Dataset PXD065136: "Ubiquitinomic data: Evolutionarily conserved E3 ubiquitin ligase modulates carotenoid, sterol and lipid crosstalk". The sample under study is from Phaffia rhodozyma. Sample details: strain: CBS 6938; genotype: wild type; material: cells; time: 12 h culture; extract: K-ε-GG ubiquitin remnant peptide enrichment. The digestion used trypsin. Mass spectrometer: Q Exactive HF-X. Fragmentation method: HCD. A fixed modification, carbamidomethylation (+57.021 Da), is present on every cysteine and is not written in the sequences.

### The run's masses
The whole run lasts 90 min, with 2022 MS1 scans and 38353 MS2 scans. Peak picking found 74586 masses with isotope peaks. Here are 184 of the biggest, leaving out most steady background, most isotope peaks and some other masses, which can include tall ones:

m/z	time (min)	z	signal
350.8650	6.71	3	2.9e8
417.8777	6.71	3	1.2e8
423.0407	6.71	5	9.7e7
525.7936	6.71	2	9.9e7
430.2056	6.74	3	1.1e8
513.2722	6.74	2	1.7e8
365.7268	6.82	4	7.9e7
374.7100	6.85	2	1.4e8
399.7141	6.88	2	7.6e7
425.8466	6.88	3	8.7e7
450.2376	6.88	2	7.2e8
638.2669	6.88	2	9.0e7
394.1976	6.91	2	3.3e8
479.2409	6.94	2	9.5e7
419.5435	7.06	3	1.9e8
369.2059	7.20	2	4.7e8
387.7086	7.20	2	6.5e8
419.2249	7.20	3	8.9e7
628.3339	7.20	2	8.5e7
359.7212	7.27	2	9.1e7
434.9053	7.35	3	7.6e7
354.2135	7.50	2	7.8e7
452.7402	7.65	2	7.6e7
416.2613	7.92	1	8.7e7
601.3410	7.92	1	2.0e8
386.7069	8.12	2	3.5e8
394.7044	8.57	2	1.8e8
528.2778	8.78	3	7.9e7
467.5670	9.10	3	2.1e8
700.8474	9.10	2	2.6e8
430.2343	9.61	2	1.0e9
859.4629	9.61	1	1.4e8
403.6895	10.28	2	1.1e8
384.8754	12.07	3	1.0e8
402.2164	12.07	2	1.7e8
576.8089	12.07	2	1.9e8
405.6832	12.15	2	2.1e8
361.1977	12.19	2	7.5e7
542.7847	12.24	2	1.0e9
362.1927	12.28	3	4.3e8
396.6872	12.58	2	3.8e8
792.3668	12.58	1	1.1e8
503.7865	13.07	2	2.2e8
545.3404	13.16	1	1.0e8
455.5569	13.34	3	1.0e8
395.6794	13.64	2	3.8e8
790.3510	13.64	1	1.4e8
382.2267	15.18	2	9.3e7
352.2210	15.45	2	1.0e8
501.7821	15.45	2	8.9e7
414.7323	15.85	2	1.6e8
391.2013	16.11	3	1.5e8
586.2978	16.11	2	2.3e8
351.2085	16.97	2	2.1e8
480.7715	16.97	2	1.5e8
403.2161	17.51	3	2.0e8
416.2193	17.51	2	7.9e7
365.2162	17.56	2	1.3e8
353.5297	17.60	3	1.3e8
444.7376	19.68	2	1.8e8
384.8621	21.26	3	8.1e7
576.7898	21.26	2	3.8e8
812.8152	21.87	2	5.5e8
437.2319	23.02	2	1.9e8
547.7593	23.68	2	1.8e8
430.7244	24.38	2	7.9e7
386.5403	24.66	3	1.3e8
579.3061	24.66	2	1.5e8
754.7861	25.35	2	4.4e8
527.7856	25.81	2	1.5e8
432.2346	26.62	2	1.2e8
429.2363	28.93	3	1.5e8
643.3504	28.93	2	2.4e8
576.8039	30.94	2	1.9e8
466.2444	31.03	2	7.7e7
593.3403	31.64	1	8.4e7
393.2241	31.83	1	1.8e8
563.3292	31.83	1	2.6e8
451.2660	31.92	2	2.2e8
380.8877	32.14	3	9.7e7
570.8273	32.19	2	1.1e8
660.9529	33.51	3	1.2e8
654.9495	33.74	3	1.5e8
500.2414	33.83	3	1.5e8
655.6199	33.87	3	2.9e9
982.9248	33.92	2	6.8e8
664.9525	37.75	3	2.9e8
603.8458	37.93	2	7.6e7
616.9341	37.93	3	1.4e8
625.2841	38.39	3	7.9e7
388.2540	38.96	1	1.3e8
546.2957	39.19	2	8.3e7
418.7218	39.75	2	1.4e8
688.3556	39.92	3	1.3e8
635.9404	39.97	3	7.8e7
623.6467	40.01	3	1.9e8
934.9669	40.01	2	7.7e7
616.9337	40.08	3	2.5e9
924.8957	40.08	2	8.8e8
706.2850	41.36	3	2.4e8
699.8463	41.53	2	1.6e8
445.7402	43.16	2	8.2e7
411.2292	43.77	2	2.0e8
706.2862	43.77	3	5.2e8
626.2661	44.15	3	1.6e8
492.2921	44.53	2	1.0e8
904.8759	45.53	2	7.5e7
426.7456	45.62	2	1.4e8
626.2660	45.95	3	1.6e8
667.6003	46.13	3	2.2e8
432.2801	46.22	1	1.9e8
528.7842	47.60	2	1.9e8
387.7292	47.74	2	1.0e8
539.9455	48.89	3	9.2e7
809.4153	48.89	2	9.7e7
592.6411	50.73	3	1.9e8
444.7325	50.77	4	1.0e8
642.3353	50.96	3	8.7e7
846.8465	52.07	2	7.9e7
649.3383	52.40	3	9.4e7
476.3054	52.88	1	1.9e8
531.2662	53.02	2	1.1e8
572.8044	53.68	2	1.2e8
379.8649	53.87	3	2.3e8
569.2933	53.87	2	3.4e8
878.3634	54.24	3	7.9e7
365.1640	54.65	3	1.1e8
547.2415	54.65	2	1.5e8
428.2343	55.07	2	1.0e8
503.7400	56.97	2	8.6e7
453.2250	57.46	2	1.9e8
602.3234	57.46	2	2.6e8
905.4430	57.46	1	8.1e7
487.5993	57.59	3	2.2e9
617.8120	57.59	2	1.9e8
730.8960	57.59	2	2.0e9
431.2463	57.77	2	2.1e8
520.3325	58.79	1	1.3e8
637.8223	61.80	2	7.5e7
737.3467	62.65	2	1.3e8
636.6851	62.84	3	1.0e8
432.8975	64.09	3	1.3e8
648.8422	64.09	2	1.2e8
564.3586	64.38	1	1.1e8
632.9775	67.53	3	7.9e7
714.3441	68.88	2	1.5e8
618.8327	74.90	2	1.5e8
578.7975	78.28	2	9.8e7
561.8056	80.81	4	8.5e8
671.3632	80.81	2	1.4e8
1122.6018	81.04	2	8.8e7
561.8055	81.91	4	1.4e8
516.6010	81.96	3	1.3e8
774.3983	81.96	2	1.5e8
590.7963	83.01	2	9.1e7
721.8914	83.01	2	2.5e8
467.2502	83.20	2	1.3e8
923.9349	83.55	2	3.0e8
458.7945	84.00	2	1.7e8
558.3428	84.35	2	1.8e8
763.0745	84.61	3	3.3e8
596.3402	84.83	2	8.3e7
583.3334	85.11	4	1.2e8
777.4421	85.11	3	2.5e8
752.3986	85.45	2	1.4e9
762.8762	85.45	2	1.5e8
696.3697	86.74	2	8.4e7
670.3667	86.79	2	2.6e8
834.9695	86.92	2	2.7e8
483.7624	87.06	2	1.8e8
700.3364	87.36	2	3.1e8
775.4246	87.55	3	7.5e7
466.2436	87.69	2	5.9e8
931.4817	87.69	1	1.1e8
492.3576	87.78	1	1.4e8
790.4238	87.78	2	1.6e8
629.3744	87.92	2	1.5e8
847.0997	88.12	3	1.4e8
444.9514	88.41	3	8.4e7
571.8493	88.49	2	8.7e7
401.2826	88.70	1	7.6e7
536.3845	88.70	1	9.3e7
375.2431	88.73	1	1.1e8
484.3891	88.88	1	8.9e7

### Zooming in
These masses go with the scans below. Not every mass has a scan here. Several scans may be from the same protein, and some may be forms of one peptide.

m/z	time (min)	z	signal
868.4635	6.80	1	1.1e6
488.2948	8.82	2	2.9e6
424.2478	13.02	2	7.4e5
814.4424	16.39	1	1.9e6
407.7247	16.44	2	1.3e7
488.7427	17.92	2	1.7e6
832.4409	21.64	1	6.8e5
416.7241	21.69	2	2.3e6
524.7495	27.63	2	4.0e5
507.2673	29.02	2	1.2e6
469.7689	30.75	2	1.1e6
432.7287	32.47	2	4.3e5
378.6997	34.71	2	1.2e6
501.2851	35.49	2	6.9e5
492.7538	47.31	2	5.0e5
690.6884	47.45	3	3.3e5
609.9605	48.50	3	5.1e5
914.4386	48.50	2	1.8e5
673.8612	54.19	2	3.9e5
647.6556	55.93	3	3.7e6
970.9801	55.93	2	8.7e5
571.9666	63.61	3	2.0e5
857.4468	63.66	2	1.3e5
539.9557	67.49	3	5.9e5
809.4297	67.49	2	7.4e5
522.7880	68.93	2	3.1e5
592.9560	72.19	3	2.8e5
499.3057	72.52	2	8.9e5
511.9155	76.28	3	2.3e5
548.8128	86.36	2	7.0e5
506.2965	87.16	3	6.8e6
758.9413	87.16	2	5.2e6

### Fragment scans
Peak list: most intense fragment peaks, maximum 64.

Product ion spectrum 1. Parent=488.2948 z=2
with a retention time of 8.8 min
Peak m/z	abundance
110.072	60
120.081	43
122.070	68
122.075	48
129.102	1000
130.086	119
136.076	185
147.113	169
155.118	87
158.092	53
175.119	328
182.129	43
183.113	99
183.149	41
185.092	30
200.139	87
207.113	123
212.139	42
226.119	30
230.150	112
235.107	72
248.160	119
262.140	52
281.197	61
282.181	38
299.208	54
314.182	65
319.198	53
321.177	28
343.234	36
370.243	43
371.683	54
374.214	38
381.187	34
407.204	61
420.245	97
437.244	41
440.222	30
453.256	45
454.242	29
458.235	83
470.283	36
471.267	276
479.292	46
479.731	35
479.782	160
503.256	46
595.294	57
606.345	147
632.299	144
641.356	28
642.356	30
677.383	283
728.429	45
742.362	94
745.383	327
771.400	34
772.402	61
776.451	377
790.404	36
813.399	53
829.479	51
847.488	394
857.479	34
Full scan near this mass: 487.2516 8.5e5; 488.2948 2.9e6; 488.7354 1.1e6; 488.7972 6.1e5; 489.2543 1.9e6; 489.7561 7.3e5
Peak labels: {"147.113": "y1 +K", "248.160": "y2 +T", "319.198": "y3 +A", "420.245": "y4 +T", "606.345": "y6 +SV", "677.383": "y7 +A", "776.451": "y8 +V", "847.488": "y9 +A", "200.139": "b2 +KA", "299.208": "b3 +V", "370.243": "b4 +A", "728.429": "b8", "829.479": "b9 +T", "129.102": "y1-H2O", "130.086": "y1-NH3", "230.150": "y2-H2O", "182.129": "b2-H2O", "183.113": "b2-NH3", "281.197": "b3-H2O", "282.181": "b3-NH3", "479.292": "parent-H2O^2", "479.782": "parent-NH3^2"}
Peptide: KAVASVTATK
Estimated probability: 0.99

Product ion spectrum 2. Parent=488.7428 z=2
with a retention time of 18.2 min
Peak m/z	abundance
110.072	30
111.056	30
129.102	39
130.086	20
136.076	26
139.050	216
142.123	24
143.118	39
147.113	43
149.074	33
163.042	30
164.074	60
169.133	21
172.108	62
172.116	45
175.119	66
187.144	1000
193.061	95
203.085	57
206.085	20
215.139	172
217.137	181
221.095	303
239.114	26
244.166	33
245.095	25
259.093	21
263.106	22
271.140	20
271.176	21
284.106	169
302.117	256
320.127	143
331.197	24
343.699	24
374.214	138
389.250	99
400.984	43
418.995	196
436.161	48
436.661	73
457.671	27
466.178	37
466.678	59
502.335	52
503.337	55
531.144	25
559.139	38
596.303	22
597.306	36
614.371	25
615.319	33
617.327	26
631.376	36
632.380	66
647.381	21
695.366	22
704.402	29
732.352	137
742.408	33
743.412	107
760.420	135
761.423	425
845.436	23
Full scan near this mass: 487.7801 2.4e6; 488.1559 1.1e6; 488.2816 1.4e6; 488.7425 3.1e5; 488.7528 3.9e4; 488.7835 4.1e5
Peak labels: {"147.113": "y1 +K", "244.166": "y2 +P", "331.197": "y3 +S", "617.327": "y6 +ASQ", "732.352": "y7 +D", "845.436": "y8 +I", "129.102": "y1-H2O", "130.086": "y1-NH3", "217.137": "a2"}
Peptide: MIDASQSPK
Estimated probability: 0.90

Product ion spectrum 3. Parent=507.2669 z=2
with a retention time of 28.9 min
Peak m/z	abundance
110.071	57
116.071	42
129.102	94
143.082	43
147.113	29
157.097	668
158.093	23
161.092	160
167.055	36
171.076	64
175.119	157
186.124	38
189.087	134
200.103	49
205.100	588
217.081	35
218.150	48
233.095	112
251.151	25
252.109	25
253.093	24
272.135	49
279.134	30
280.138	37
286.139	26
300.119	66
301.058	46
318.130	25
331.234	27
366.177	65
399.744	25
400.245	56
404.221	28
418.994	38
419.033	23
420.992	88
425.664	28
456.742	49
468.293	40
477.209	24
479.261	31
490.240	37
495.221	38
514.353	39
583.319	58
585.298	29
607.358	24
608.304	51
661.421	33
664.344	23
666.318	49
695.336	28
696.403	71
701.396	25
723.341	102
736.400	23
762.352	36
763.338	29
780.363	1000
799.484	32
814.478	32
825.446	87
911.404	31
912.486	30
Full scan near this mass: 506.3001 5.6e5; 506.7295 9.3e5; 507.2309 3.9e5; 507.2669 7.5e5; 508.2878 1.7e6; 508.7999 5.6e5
Peak labels: {"218.150": "y2 +KA", "331.234": "y3 +L", "468.293": "y4 +H", "583.319": "y5 +D", "696.403": "y6 +I", "825.446": "y7 +E", "912.486": "y8 +S", "456.742": "y8^2", "189.087": "b2 +TS", "318.130": "b3 +E", "404.221": "y7-H2O^2", "171.076": "b2-H2O", "300.119": "b3-H2O", "161.092": "a2", "110.071": "immonium H"}
Peptide: TSEIDHLKA
Estimated probability: 0.99

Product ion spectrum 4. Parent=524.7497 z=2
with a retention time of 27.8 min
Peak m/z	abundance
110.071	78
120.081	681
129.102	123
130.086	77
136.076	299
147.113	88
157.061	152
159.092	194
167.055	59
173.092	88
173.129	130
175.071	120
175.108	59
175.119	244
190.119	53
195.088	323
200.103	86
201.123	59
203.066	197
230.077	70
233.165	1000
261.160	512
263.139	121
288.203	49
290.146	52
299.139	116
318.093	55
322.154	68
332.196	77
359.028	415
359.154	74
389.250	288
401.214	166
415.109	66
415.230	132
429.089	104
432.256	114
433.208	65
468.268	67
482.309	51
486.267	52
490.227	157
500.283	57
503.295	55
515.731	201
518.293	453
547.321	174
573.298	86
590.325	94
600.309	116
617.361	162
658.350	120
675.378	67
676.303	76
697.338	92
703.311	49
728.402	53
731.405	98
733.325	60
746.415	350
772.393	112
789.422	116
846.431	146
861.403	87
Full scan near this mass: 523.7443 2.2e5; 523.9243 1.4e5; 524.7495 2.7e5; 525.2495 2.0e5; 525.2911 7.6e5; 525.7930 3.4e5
Peak labels: {"175.119": "y1 +R", "288.203": "y2 +L", "389.250": "y3 +T", "518.293": "y4 +E", "617.361": "y5 +V", "731.405": "y6 +N", "846.431": "y7 +D", "203.066": "b2 +SD", "318.093": "b3 +D", "500.283": "y4-H2O", "415.109": "b4-NH3", "175.071": "a2"}
Peptide: SDDNVETLR
Estimated probability: 0.99

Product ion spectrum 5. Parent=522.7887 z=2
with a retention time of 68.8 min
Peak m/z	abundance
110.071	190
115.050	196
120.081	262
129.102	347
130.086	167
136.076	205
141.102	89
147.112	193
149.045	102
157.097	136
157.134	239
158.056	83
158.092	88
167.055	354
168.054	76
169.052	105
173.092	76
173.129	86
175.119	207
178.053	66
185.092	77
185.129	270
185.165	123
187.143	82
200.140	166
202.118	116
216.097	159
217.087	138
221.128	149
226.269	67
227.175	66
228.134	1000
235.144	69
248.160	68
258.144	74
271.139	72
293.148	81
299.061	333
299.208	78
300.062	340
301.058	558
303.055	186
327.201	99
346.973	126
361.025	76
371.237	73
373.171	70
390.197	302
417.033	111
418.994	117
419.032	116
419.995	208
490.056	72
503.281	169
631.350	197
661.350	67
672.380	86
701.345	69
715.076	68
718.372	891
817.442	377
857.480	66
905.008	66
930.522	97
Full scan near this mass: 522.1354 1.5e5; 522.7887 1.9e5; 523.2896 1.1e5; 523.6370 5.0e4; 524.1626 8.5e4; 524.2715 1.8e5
Peak labels: {"147.112": "y1 +K", "390.197": "y3 +NE", "503.281": "y4 +L", "718.372": "y6 +SQ", "817.442": "y7 +V", "930.522": "y8 +L", "115.050": "b1 +(+43.01)-A", "228.134": "b2 +L", "327.201": "b3 +V", "129.102": "y1-H2O", "130.086": "y1-NH3", "258.144": "y2-H2O", "373.171": "y3-NH3", "701.345": "y6-NH3", "200.140": "a2", "299.208": "a3"}
Peptide: (+43.01)-ALVSQLNEK
Estimated probability: 0.85

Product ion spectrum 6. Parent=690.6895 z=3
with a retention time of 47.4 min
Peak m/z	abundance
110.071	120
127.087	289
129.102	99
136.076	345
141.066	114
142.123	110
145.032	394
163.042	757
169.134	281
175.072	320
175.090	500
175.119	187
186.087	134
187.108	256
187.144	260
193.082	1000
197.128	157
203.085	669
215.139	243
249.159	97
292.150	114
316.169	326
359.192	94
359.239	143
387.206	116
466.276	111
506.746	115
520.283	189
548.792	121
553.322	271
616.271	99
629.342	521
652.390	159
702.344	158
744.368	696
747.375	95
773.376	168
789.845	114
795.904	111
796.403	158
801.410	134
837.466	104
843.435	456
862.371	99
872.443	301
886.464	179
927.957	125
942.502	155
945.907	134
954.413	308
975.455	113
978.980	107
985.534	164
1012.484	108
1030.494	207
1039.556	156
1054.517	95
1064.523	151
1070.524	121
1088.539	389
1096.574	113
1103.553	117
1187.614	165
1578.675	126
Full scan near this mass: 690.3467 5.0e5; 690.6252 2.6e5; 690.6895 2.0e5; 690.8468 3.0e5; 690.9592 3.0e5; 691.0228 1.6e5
Peak labels: {"466.276": "y3 +YRK", "629.342": "y4 +Y", "843.435": "y6 +VD", "942.502": "y7 +V", "1039.556": "y8 +P", "520.283": "y8^2", "1096.574": "y9 +G", "548.792": "y9^2", "795.904": "y13^2", "927.957": "y15^2 +TY", "215.139": "b2 +LT", "744.368": "b6", "1030.494": "b9 +QTG", "129.102": "y1-H2O", "197.128": "b2-H2O", "1012.484": "b9-H2O", "506.746": "b9-H2O^2", "187.144": "a2", "110.071": "immonium H", "136.076": "immonium Y", "796.403": "y13^2 M+1"}
Peptide: LTTYHQQTGPVVDYYRK via the M+1 peak
Estimated probability: 0.99

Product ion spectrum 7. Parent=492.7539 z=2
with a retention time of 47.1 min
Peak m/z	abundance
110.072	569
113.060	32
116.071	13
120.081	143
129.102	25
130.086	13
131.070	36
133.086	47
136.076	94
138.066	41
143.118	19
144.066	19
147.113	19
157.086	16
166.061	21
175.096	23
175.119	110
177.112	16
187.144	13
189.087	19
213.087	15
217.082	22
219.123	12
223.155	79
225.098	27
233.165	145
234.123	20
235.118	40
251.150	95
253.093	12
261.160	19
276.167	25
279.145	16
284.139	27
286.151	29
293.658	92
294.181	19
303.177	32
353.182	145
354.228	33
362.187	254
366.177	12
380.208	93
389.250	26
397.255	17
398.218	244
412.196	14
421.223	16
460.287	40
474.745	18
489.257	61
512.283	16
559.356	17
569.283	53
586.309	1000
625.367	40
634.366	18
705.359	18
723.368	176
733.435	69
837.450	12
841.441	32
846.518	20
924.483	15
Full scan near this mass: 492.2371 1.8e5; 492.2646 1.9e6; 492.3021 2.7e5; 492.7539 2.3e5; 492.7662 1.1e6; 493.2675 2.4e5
Peak labels: {"147.113": "y1 +K", "397.255": "y3 +HL", "512.283": "y4 +D", "625.367": "y5 +I", "841.441": "y7 +SE", "421.223": "y7^2", "144.066": "b1 +(+42.01)-T", "129.102": "y1-H2O", "130.086": "y1-NH3", "213.087": "b2-H2O", "116.071": "a1", "110.072": "immonium H"}
Peptide: (+42.01)-TSEIDHLK
Estimated probability: 0.99
Likely co-fragmented peptide: FLHPWQR [z=2] - y1 175.119, b2 261.160, y2 303.177, b3 398.218, y3 489.257, y4 586.309, y5 723.368

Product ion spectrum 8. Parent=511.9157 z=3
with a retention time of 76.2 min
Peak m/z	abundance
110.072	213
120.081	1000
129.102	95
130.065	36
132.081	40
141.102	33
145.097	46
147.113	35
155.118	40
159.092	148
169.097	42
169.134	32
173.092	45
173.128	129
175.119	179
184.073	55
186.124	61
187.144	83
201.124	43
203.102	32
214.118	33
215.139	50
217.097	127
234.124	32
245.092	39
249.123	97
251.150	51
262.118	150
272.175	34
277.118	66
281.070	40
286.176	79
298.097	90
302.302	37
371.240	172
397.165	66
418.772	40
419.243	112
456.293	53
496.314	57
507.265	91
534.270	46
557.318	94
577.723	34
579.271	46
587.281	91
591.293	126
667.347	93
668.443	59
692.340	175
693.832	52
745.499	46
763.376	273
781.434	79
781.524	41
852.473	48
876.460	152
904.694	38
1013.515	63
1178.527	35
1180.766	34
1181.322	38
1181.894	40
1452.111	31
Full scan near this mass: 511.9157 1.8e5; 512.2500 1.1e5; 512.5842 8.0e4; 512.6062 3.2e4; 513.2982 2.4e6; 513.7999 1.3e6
Peak labels: {"175.119": "y1 +R", "419.243": "y3 +ML", "534.270": "y4 +D", "591.293": "y5 +G", "692.340": "y6 +T", "763.376": "y7 +A", "876.460": "y8 +L", "1013.515": "y9 +H", "507.265": "y9^2", "587.281": "y10^2 +C", "693.832": "y12^2 +NV", "262.118": "b2 +FN", "245.092": "b2-NH3", "234.124": "a2", "145.097": "internal AT-CO", "173.092": "internal AT", "186.124": "internal NV-CO", "214.118": "internal NV", "251.150": "internal HL", "286.176": "internal LAT", "298.097": "internal CH", "397.165": "internal VCH", "110.072": "immonium H", "120.081": "immonium F"}
Peptide: FNVCHLATGDMLR
Estimated probability: 0.99

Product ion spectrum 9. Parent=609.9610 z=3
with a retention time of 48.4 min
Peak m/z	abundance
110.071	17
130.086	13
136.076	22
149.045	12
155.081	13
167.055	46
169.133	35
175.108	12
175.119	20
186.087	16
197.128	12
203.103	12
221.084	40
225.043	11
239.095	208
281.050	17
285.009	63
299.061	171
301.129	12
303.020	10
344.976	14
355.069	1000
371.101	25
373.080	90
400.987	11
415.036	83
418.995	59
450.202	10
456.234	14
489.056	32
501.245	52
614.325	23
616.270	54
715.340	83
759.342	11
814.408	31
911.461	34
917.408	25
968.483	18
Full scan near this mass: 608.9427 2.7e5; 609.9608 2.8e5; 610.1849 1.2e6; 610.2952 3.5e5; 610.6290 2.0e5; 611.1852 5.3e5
Peak labels: {"175.119": "y1 +R", "501.245": "y3 +YY", "616.270": "y4 +D", "715.340": "y5 +V", "814.408": "y6 +V", "911.461": "y7 +P", "456.234": "y7^2", "968.483": "y8 +G", "203.103": "b2 +TT", "759.342": "b6", "917.408": "b8 +TG", "450.202": "b8-H2O^2", "175.108": "a2", "110.071": "immonium H", "136.076": "immonium Y"}
Peptide: TTYHQQTGPVVDYYR
Estimated probability: 0.99

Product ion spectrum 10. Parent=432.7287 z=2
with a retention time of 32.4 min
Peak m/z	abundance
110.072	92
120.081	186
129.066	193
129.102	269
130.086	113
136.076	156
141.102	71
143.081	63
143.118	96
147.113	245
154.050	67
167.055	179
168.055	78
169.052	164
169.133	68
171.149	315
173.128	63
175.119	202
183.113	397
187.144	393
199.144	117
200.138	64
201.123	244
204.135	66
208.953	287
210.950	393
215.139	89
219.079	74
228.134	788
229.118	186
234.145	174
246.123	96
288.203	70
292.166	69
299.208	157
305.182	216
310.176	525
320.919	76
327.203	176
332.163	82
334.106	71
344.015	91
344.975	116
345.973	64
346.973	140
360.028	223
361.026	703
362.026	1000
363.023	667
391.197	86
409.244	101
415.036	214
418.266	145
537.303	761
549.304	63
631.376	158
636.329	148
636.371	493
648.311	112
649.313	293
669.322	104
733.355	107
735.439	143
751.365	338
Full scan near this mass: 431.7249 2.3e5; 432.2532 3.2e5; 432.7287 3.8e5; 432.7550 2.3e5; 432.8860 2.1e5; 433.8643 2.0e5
Peak labels: {"147.113": "y1 +K", "234.145": "y2 +S", "305.182": "y3 +A", "418.266": "y4 +L", "549.304": "y5 +M", "751.365": "y7 +DS", "229.118": "b2 +LD", "129.102": "y1-H2O", "130.086": "y1-NH3", "733.355": "y7-H2O", "201.123": "a2"}
Peptide: LDSMLASK
Estimated probability: 0.90
Likely co-fragmented peptide: GAVVGAVYK [z=2] - b2 129.066, b3 228.134, y2 310.176, b4 327.203, y3 409.244, y5 537.303, y6 636.371, y7 735.439

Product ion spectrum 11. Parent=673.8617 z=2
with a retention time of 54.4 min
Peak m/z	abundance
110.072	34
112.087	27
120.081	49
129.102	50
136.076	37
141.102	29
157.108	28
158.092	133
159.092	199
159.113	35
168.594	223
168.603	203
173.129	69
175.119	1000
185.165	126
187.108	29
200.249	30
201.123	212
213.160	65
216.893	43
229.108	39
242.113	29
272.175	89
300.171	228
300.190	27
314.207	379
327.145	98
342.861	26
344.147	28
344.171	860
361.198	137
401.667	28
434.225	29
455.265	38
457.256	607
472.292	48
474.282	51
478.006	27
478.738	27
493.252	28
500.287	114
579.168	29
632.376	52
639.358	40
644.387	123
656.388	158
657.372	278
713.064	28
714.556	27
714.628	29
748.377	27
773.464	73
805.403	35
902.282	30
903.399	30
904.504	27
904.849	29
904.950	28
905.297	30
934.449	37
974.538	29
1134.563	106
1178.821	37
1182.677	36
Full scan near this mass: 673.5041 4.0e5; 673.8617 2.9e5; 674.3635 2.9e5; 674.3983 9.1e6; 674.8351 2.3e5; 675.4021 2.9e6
Peak labels: {"434.225": "y4", "805.403": "y8", "934.449": "y9 +E", "1134.563": "y11 +SL", "213.160": "b2 +IV", "300.190": "b3 +S", "129.102": "y1-H2O", "185.165": "a2"}
Peptide: IVSLENSAVDATK
Estimated probability: 0.90

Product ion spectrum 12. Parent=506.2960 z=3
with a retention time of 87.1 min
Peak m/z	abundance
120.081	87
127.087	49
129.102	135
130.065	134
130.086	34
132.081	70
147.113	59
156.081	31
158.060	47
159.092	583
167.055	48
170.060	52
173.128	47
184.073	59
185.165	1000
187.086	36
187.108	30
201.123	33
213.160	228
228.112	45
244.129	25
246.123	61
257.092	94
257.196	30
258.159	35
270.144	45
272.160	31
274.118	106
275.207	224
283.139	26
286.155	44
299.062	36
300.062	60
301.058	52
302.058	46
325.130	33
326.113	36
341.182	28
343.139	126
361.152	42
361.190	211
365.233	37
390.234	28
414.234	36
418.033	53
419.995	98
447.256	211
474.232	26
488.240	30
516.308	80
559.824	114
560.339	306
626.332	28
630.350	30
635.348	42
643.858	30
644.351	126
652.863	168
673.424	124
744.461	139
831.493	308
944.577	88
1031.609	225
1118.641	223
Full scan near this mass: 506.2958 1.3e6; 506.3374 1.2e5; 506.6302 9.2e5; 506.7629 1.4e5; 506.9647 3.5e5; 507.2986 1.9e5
Peak labels: {"147.113": "y1 +K", "275.207": "y2 +K", "390.234": "y3 +D", "447.256": "y4 +G", "560.339": "y5 +L", "673.424": "y6 +I", "744.461": "y7 +A", "831.493": "y8 +S", "944.577": "y9 +L", "1031.609": "y10 +S", "516.308": "y10^2", "1118.641": "y11 +S", "559.824": "y11^2", "652.863": "y12^2 +W", "213.160": "b2 +LV", "129.102": "y1-H2O", "130.086": "y1-NH3", "257.196": "y2-H2O", "187.108": "y3-NH3^2", "272.160": "y5-NH3^2", "643.858": "y12-H2O^2", "644.351": "y12-NH3^2", "185.165": "a2", "173.128": "internal SL-CO", "201.123": "internal SL", "244.129": "internal DK", "246.123": "internal WS-CO", "258.159": "internal VW-CO", "274.118": "internal WS", "286.155": "internal VW", "343.139": "internal WSS-H2O", "361.152": "internal WSS", "414.234": "internal LGDK", "474.232": "internal WSSL", "159.092": "immonium W"}
Peptide: LVWSSLSAILGDKK
Estimated probability: 0.99

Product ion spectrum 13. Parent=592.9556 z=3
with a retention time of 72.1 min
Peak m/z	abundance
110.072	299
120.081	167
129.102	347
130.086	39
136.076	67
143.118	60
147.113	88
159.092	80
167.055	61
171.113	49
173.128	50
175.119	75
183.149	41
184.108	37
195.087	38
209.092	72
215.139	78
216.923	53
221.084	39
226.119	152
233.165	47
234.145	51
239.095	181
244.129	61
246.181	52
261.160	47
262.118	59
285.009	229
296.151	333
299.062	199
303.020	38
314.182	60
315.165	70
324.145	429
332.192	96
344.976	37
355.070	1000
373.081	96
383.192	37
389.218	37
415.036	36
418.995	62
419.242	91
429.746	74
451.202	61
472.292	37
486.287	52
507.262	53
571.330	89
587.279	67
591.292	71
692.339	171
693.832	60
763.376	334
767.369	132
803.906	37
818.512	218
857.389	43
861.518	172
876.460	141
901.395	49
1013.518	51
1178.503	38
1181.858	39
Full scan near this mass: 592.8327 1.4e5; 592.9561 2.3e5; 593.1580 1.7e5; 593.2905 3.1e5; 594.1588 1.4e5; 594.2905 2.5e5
Against scan 8, the neutral mass is about 243.12 Da heavier. Shared peaks include scan 8's y5, y6, y7, y8, y9, y9^2, y10^2 and y12^2.
Peak labels: {"175.119": "y1 +R", "419.242": "y3 +ML", "591.292": "y5 +GD", "296.151": "y5^2", "692.339": "y6 +T", "763.376": "y7 +A", "876.460": "y8 +L", "1013.518": "y9 +H", "507.262": "y9^2", "587.279": "y10^2 +C", "693.832": "y12^2 +NV", "767.369": "y13^2 +F", "244.129": "b2 +DK", "901.395": "b7", "451.202": "b7^2", "226.119": "b2-H2O", "110.072": "immonium H", "120.081": "immonium F"}
Peptide: DKFNVCHLATGDMLR
Estimated probability: 0.99

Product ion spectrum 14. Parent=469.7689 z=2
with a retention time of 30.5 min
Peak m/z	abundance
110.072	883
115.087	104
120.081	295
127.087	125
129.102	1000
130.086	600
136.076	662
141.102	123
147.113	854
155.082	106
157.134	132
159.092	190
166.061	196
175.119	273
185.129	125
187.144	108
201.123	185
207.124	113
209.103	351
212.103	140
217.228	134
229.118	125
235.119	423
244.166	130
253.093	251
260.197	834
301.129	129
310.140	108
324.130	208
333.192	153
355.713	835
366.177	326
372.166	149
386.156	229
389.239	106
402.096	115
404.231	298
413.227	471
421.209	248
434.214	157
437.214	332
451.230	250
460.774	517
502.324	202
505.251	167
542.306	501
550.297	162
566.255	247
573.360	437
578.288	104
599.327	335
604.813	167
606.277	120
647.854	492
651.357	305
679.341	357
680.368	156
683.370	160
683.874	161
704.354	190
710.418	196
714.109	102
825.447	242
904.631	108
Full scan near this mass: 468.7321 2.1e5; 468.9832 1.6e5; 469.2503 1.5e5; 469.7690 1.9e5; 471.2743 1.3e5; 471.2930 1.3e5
Peak labels: {"147.113": "y1 +K", "260.197": "y2 +L", "389.239": "y3 +E", "502.324": "y4 +I", "573.360": "y5 +A", "710.418": "y6 +H", "355.713": "y6^2", "825.447": "y7 +D", "413.227": "y7^2", "229.118": "b2 +ID", "366.177": "b3 +H", "437.214": "b4 +A", "550.297": "b5 +I", "679.341": "b6 +E", "129.102": "y1-H2O", "130.086": "y1-NH3", "201.123": "a2", "324.130": "internal DHA", "451.230": "internal HAIE", "110.072": "immonium H"}
Peptide: IDHAIELK
Estimated probability: 0.99

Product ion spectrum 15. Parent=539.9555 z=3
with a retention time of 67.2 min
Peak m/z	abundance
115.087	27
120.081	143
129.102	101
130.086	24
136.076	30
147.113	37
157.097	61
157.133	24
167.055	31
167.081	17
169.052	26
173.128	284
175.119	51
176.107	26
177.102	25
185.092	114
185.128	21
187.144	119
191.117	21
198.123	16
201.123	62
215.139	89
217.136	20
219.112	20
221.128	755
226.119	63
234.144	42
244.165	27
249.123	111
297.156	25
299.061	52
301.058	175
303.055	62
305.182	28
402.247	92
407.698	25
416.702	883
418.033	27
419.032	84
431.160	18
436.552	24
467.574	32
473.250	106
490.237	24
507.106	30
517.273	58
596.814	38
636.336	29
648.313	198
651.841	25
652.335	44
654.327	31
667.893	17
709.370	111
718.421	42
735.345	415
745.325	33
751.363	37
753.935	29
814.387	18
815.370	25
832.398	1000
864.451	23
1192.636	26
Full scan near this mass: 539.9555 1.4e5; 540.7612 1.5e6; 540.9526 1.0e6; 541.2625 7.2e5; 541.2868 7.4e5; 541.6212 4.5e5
Against scan 10, the neutral mass is about 753.40 Da heavier. The peaks in common include scan 10's y1, y2, y3 and y7.
Peak labels: {"147.113": "y1 +K", "234.144": "y2 +S", "305.182": "y3 +A", "636.336": "y6 +SML", "751.363": "y7 +D", "864.451": "y8 +L", "596.814": "y11^2 +AEK", "709.370": "y13^2 +PQ", "473.250": "y13^3", "201.123": "b2 +TV", "129.102": "y1-H2O", "130.086": "y1-NH3", "651.841": "y12-H2O^2", "652.335": "y12-NH3^2", "173.128": "a2"}
Peptide: TVPQAEKLDSMLASK
Estimated probability: 0.90

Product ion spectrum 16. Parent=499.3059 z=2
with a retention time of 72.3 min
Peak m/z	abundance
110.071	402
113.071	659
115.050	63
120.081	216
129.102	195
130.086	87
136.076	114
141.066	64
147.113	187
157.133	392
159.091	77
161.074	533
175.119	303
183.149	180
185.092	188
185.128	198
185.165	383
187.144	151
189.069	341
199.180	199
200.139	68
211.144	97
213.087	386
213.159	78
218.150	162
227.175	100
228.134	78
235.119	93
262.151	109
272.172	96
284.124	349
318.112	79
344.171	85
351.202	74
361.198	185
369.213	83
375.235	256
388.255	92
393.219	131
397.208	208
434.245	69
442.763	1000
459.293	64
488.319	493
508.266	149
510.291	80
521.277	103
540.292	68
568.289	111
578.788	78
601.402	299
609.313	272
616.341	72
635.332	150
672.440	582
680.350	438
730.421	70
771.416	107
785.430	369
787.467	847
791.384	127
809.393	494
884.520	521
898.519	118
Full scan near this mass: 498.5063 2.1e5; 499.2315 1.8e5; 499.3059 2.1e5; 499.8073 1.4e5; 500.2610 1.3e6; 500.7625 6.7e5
Peak labels: {"175.119": "y1 +R", "262.151": "y2 +S", "375.235": "y3 +I", "488.319": "y4 +L", "601.402": "y5 +L", "672.440": "y6 +A", "787.467": "y7 +D", "884.520": "y8 +P", "442.763": "y8^2", "211.144": "b2 +IP", "397.208": "b4 +DA", "510.291": "b5 +L", "183.149": "a2", "369.213": "a4", "284.124": "internal PDA"}
Peptide: IPDALLISR
Estimated probability: 0.99
Likely co-fragmented peptide: GMEATFWR [z=2] - b2 189.069, b3 318.112, y2 361.198, y3 508.266, y4 609.313, y5 680.350, y6 809.393

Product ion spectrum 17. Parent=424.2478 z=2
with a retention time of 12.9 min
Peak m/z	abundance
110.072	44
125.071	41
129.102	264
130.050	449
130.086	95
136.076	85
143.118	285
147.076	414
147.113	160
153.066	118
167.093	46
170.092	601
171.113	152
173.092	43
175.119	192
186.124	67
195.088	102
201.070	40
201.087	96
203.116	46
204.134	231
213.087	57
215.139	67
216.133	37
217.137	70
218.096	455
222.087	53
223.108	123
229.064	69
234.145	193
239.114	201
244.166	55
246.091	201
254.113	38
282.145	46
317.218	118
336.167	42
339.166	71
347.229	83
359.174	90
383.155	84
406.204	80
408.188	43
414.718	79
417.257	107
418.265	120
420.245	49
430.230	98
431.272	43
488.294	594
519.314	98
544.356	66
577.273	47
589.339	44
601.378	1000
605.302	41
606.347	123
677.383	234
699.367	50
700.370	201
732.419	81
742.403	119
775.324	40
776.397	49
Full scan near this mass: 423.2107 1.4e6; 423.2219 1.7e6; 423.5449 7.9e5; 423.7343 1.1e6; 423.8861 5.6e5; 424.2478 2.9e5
Relative to scan 1, the neutral mass is about 128.09 Da lighter. The peaks in common include scan 1's y1, y4, y6 and y7. Moved by the same mass: that scan's b3 to 171.113 (b2 here).
Peak labels: {"147.113": "y1 +K", "420.245": "y4 +TAT", "519.314": "y5 +V", "606.347": "y6 +S", "677.383": "y7 +A", "171.113": "b2 +AV", "129.102": "y1-H2O", "130.086": "y1-NH3", "143.118": "a2"}
Peptide: AVASVTATK
Estimated probability: 0.90

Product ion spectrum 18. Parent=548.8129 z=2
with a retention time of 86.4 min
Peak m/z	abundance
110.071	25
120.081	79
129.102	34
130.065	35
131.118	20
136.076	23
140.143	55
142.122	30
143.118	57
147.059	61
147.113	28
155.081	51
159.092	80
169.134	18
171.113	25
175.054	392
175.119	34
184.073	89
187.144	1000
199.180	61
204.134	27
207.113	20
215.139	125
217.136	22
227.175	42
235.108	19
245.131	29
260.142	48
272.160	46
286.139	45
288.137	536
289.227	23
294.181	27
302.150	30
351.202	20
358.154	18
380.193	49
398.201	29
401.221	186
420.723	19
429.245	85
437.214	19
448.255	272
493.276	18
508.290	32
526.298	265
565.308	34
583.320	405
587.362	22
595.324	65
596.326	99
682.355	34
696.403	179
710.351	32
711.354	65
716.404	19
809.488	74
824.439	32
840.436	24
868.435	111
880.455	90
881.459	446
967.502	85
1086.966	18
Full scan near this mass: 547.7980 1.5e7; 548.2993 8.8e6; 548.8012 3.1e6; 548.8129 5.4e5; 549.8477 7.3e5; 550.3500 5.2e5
Peak labels: {"147.113": "y1 +K", "204.134": "y2 +G", "429.245": "y5 +PGA", "526.298": "y6 +P", "583.320": "y7 +G", "696.403": "y8 +I", "809.488": "y9 +L", "175.054": "b1 +(+43.01)-M", "288.137": "b2 +I", "401.221": "b3 +L", "129.102": "y1-H2O", "147.059": "a1", "260.142": "a2", "380.193": "internal PPGAG"}
Peptide: (+43.01)-MILIGPPGAGK
Estimated probability: 0.90

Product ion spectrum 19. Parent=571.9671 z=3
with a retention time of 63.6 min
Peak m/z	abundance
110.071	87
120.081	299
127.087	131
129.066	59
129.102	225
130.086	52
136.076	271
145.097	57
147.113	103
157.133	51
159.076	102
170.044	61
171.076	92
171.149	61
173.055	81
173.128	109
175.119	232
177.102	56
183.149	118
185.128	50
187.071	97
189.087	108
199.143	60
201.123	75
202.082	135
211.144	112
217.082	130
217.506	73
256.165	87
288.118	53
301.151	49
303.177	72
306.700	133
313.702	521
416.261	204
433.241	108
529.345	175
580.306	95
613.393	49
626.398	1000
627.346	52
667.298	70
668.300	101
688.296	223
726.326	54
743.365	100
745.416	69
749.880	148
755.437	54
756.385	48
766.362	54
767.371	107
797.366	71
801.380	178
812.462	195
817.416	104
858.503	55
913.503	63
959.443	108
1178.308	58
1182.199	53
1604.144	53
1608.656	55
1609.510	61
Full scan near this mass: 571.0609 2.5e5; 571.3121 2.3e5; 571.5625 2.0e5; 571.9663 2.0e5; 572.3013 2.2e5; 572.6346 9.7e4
Peak labels: {"175.119": "y1 +R", "303.177": "y2 +Q", "416.261": "y3 +I", "529.345": "y4 +L", "626.398": "y5 +P", "313.702": "y5^2", "755.437": "y6 +E", "812.462": "y7 +G", "913.503": "y8 +T", "688.296": "b6", "801.380": "b7 +L", "959.443": "b9 +TG", "288.118": "internal TGE"}
Peptide: KPMTDDLTGEPLIQR
Estimated probability: 0.99

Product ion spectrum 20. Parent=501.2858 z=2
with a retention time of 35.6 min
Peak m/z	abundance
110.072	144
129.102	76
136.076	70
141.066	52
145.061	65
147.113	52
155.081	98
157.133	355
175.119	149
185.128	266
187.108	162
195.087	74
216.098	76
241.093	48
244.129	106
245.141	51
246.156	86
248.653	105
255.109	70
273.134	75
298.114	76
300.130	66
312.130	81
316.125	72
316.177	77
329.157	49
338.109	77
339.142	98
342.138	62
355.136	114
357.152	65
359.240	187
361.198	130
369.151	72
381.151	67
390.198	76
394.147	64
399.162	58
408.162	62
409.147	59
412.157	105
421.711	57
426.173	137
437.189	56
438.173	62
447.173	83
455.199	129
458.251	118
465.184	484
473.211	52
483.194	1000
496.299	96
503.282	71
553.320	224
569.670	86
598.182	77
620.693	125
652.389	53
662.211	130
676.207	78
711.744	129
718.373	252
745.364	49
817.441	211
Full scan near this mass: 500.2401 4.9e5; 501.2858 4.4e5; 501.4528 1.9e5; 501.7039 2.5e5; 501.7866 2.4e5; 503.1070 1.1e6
Relative to scan 5, the neutral mass is about 43.01 Da lighter. Recurring here: scan 5's y1, y3, y4, y6 and y7. Moved by the same mass: that scan's b2 to 185.128.
Peak labels: {"147.113": "y1 +K", "390.198": "y3 +NE", "503.282": "y4 +L", "316.177": "y5^2 +Q", "718.373": "y6 +S", "817.441": "y7 +V", "185.128": "b2 +AL", "129.102": "y1-H2O", "157.133": "a2"}
Peptide: ALVSQLNEK
Estimated probability: 0.99

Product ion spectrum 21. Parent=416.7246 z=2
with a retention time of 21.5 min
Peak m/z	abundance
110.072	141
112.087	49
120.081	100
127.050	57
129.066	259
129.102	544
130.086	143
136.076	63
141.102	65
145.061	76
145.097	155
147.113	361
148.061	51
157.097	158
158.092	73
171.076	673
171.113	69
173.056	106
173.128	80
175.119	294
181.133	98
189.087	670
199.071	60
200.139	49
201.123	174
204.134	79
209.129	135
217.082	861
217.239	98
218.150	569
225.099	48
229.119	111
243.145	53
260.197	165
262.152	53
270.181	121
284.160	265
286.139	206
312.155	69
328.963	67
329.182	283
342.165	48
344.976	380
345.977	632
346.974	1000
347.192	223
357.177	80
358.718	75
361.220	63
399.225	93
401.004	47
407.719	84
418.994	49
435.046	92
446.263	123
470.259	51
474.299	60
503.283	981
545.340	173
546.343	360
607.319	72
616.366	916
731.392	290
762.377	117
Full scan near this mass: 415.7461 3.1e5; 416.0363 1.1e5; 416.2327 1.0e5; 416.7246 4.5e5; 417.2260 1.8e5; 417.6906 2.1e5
Peak labels: {"147.113": "y1 +K", "218.150": "y2 +A", "347.192": "y3 +E", "446.263": "y4 +V", "503.283": "y5 +G", "616.366": "y6 +L", "731.392": "y7 +D", "217.082": "b2 +TD", "129.102": "y1-H2O", "130.086": "y1-NH3", "200.139": "y2-H2O", "201.123": "y2-NH3", "329.182": "y3-H2O", "199.071": "b2-H2O", "312.155": "b3-H2O", "189.087": "a2", "407.719": "parent-H2O^2", "157.097": "internal GV", "171.113": "internal LG", "229.119": "internal DL", "270.181": "internal LGV", "286.139": "internal DLG", "357.177": "internal GVEA", "399.225": "internal LGVE"}
Peptide: TDLGVEAK
Estimated probability: 0.99

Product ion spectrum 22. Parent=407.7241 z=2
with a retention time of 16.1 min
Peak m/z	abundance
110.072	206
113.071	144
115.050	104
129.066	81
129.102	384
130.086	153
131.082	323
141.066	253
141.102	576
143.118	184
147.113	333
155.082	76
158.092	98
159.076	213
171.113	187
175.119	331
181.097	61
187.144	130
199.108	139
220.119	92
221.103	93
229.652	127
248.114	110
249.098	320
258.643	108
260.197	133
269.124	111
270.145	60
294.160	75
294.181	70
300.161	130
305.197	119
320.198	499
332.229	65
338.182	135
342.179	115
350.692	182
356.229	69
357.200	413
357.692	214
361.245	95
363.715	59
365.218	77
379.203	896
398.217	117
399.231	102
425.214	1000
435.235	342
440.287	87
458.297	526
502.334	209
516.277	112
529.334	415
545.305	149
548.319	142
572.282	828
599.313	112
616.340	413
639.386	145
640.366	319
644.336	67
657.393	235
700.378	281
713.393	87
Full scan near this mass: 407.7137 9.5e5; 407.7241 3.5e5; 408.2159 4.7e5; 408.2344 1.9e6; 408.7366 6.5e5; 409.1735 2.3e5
Peak labels: {"175.119": "y1 +R", "545.305": "y4 +EQL", "616.340": "y5 +A", "713.393": "y6 +P", "357.200": "y6^2", "199.108": "b2 +TP", "270.145": "b3 +A", "158.092": "y1-NH3", "399.231": "y3-NH3", "599.313": "y5-NH3", "300.161": "y5-NH3^2", "181.097": "b2-H2O", "171.113": "a2"}
Peptide: TPAEQLR
Estimated probability: 0.95

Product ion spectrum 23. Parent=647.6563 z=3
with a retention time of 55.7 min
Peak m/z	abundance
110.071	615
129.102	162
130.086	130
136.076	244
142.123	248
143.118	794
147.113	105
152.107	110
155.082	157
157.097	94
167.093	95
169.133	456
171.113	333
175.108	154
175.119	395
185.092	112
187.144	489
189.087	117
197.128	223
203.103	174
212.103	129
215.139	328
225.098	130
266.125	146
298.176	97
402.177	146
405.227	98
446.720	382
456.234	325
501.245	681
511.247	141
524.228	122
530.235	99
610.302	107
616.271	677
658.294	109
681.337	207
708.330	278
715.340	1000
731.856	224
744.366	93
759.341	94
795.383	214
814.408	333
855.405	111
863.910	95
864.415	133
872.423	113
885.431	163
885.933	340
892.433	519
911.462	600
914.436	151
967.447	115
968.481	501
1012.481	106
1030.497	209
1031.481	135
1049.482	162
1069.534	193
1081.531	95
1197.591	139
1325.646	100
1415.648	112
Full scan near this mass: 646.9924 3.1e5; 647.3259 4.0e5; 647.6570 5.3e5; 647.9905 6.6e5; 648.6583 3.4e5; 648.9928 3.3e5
Against scan 9, this peptide measures about 113.09 Da heavier. The peaks in common include scan 9's y1, y3, y4, y5, y6, y7, y7^2 and y8. Moved by the same mass: that scan's b6 to 872.423 (b7 here), b8 to 1030.497 (b9 here).
Peak labels: {"175.119": "y1 +R", "501.245": "y3 +YY", "616.271": "y4 +D", "715.340": "y5 +V", "814.408": "y6 +V", "911.462": "y7 +P", "456.234": "y7^2", "968.481": "y8 +G", "1069.534": "y9 +T", "1197.591": "y10 +Q", "1325.646": "y11 +Q", "731.856": "y12^2 +H", "863.910": "y14^2 +TY", "914.436": "y15^2 +T", "215.139": "b2 +LT", "744.366": "b6", "872.423": "b7 +Q", "1030.497": "b9 +TG", "197.128": "b2-H2O", "298.176": "b3-H2O", "855.405": "b7-NH3", "1012.481": "b9-H2O", "187.144": "a2", "155.082": "internal GP", "175.108": "internal TT-CO", "185.092": "internal TT-H2O", "203.103": "internal TT", "266.125": "internal HQ", "402.177": "internal TYH", "530.235": "internal TYHQ", "110.071": "immonium H", "136.076": "immonium Y", "864.415": "y14^2 M+1"}
Peptide: LTTYHQQTGPVVDYYR
Estimated probability: 0.99

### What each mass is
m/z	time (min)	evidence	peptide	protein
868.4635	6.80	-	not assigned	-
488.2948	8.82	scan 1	KAVASVTATK	ADK1
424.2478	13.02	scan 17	AVASVTATK	ADK1
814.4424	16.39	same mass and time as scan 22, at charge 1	TPAEQLR	ADK1
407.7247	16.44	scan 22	TPAEQLR	ADK1
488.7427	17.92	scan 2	MIDASQSPK	ADK1
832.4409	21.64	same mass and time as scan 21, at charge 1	TDLGVEAK	ADK1
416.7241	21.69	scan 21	TDLGVEAK	ADK1
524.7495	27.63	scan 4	SDDNVETLR	ADK1
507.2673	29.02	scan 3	TSEIDHLKA	ADK1
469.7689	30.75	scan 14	IDHAIELK	ADK1
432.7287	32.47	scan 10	LDSMLASK	ADK1
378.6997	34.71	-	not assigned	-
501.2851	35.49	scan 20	ALVSQLNEK	ADK1
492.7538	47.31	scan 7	(+42.01)-TSEIDHLK	ADK1
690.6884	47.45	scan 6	LTTYHQQTGPVVDYYRK via the M+1 peak	ADK1
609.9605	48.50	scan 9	TTYHQQTGPVVDYYR	ADK1
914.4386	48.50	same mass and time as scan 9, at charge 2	TTYHQQTGPVVDYYR	ADK1
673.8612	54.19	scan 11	IVSLENSAVDATK	ADK1
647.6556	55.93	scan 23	LTTYHQQTGPVVDYYR	ADK1
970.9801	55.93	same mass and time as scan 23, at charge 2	LTTYHQQTGPVVDYYR	ADK1
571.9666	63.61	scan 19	KPMTDDLTGEPLIQR	ADK1
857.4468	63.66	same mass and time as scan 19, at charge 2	KPMTDDLTGEPLIQR	ADK1
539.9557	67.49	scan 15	TVPQAEKLDSMLASK	ADK1
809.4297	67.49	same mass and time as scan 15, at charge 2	TVPQAEKLDSMLASK	ADK1
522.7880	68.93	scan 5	(+43.01)-ALVSQLNEK	ADK1
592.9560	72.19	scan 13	DKFNVCHLATGDMLR	ADK1
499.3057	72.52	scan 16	IPDALLISR	ADK1
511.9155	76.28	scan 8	FNVCHLATGDMLR	ADK1
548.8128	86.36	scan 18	(+43.01)-MILIGPPGAGK	ADK1
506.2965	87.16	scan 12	LVWSSLSAILGDKK	ADK1
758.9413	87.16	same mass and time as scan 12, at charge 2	LVWSSLSAILGDKK	ADK1

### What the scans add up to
- Scans 1, 2, 3, 4, 5, 6, 7, 8, 9, 10, 11, 12, 13, 14, 15, 16, 17, 18, 19, 20, 21, 22 and 23: 22 peptides of Adenylate kinase (ADK1, A0A0F7SFP0, Phaffia rhodozyma). These scans cover residues 2-59, 68-82, 89-96, 136-150, 154-170, 193-216, 219-235 and 241-263 of its 263 residues.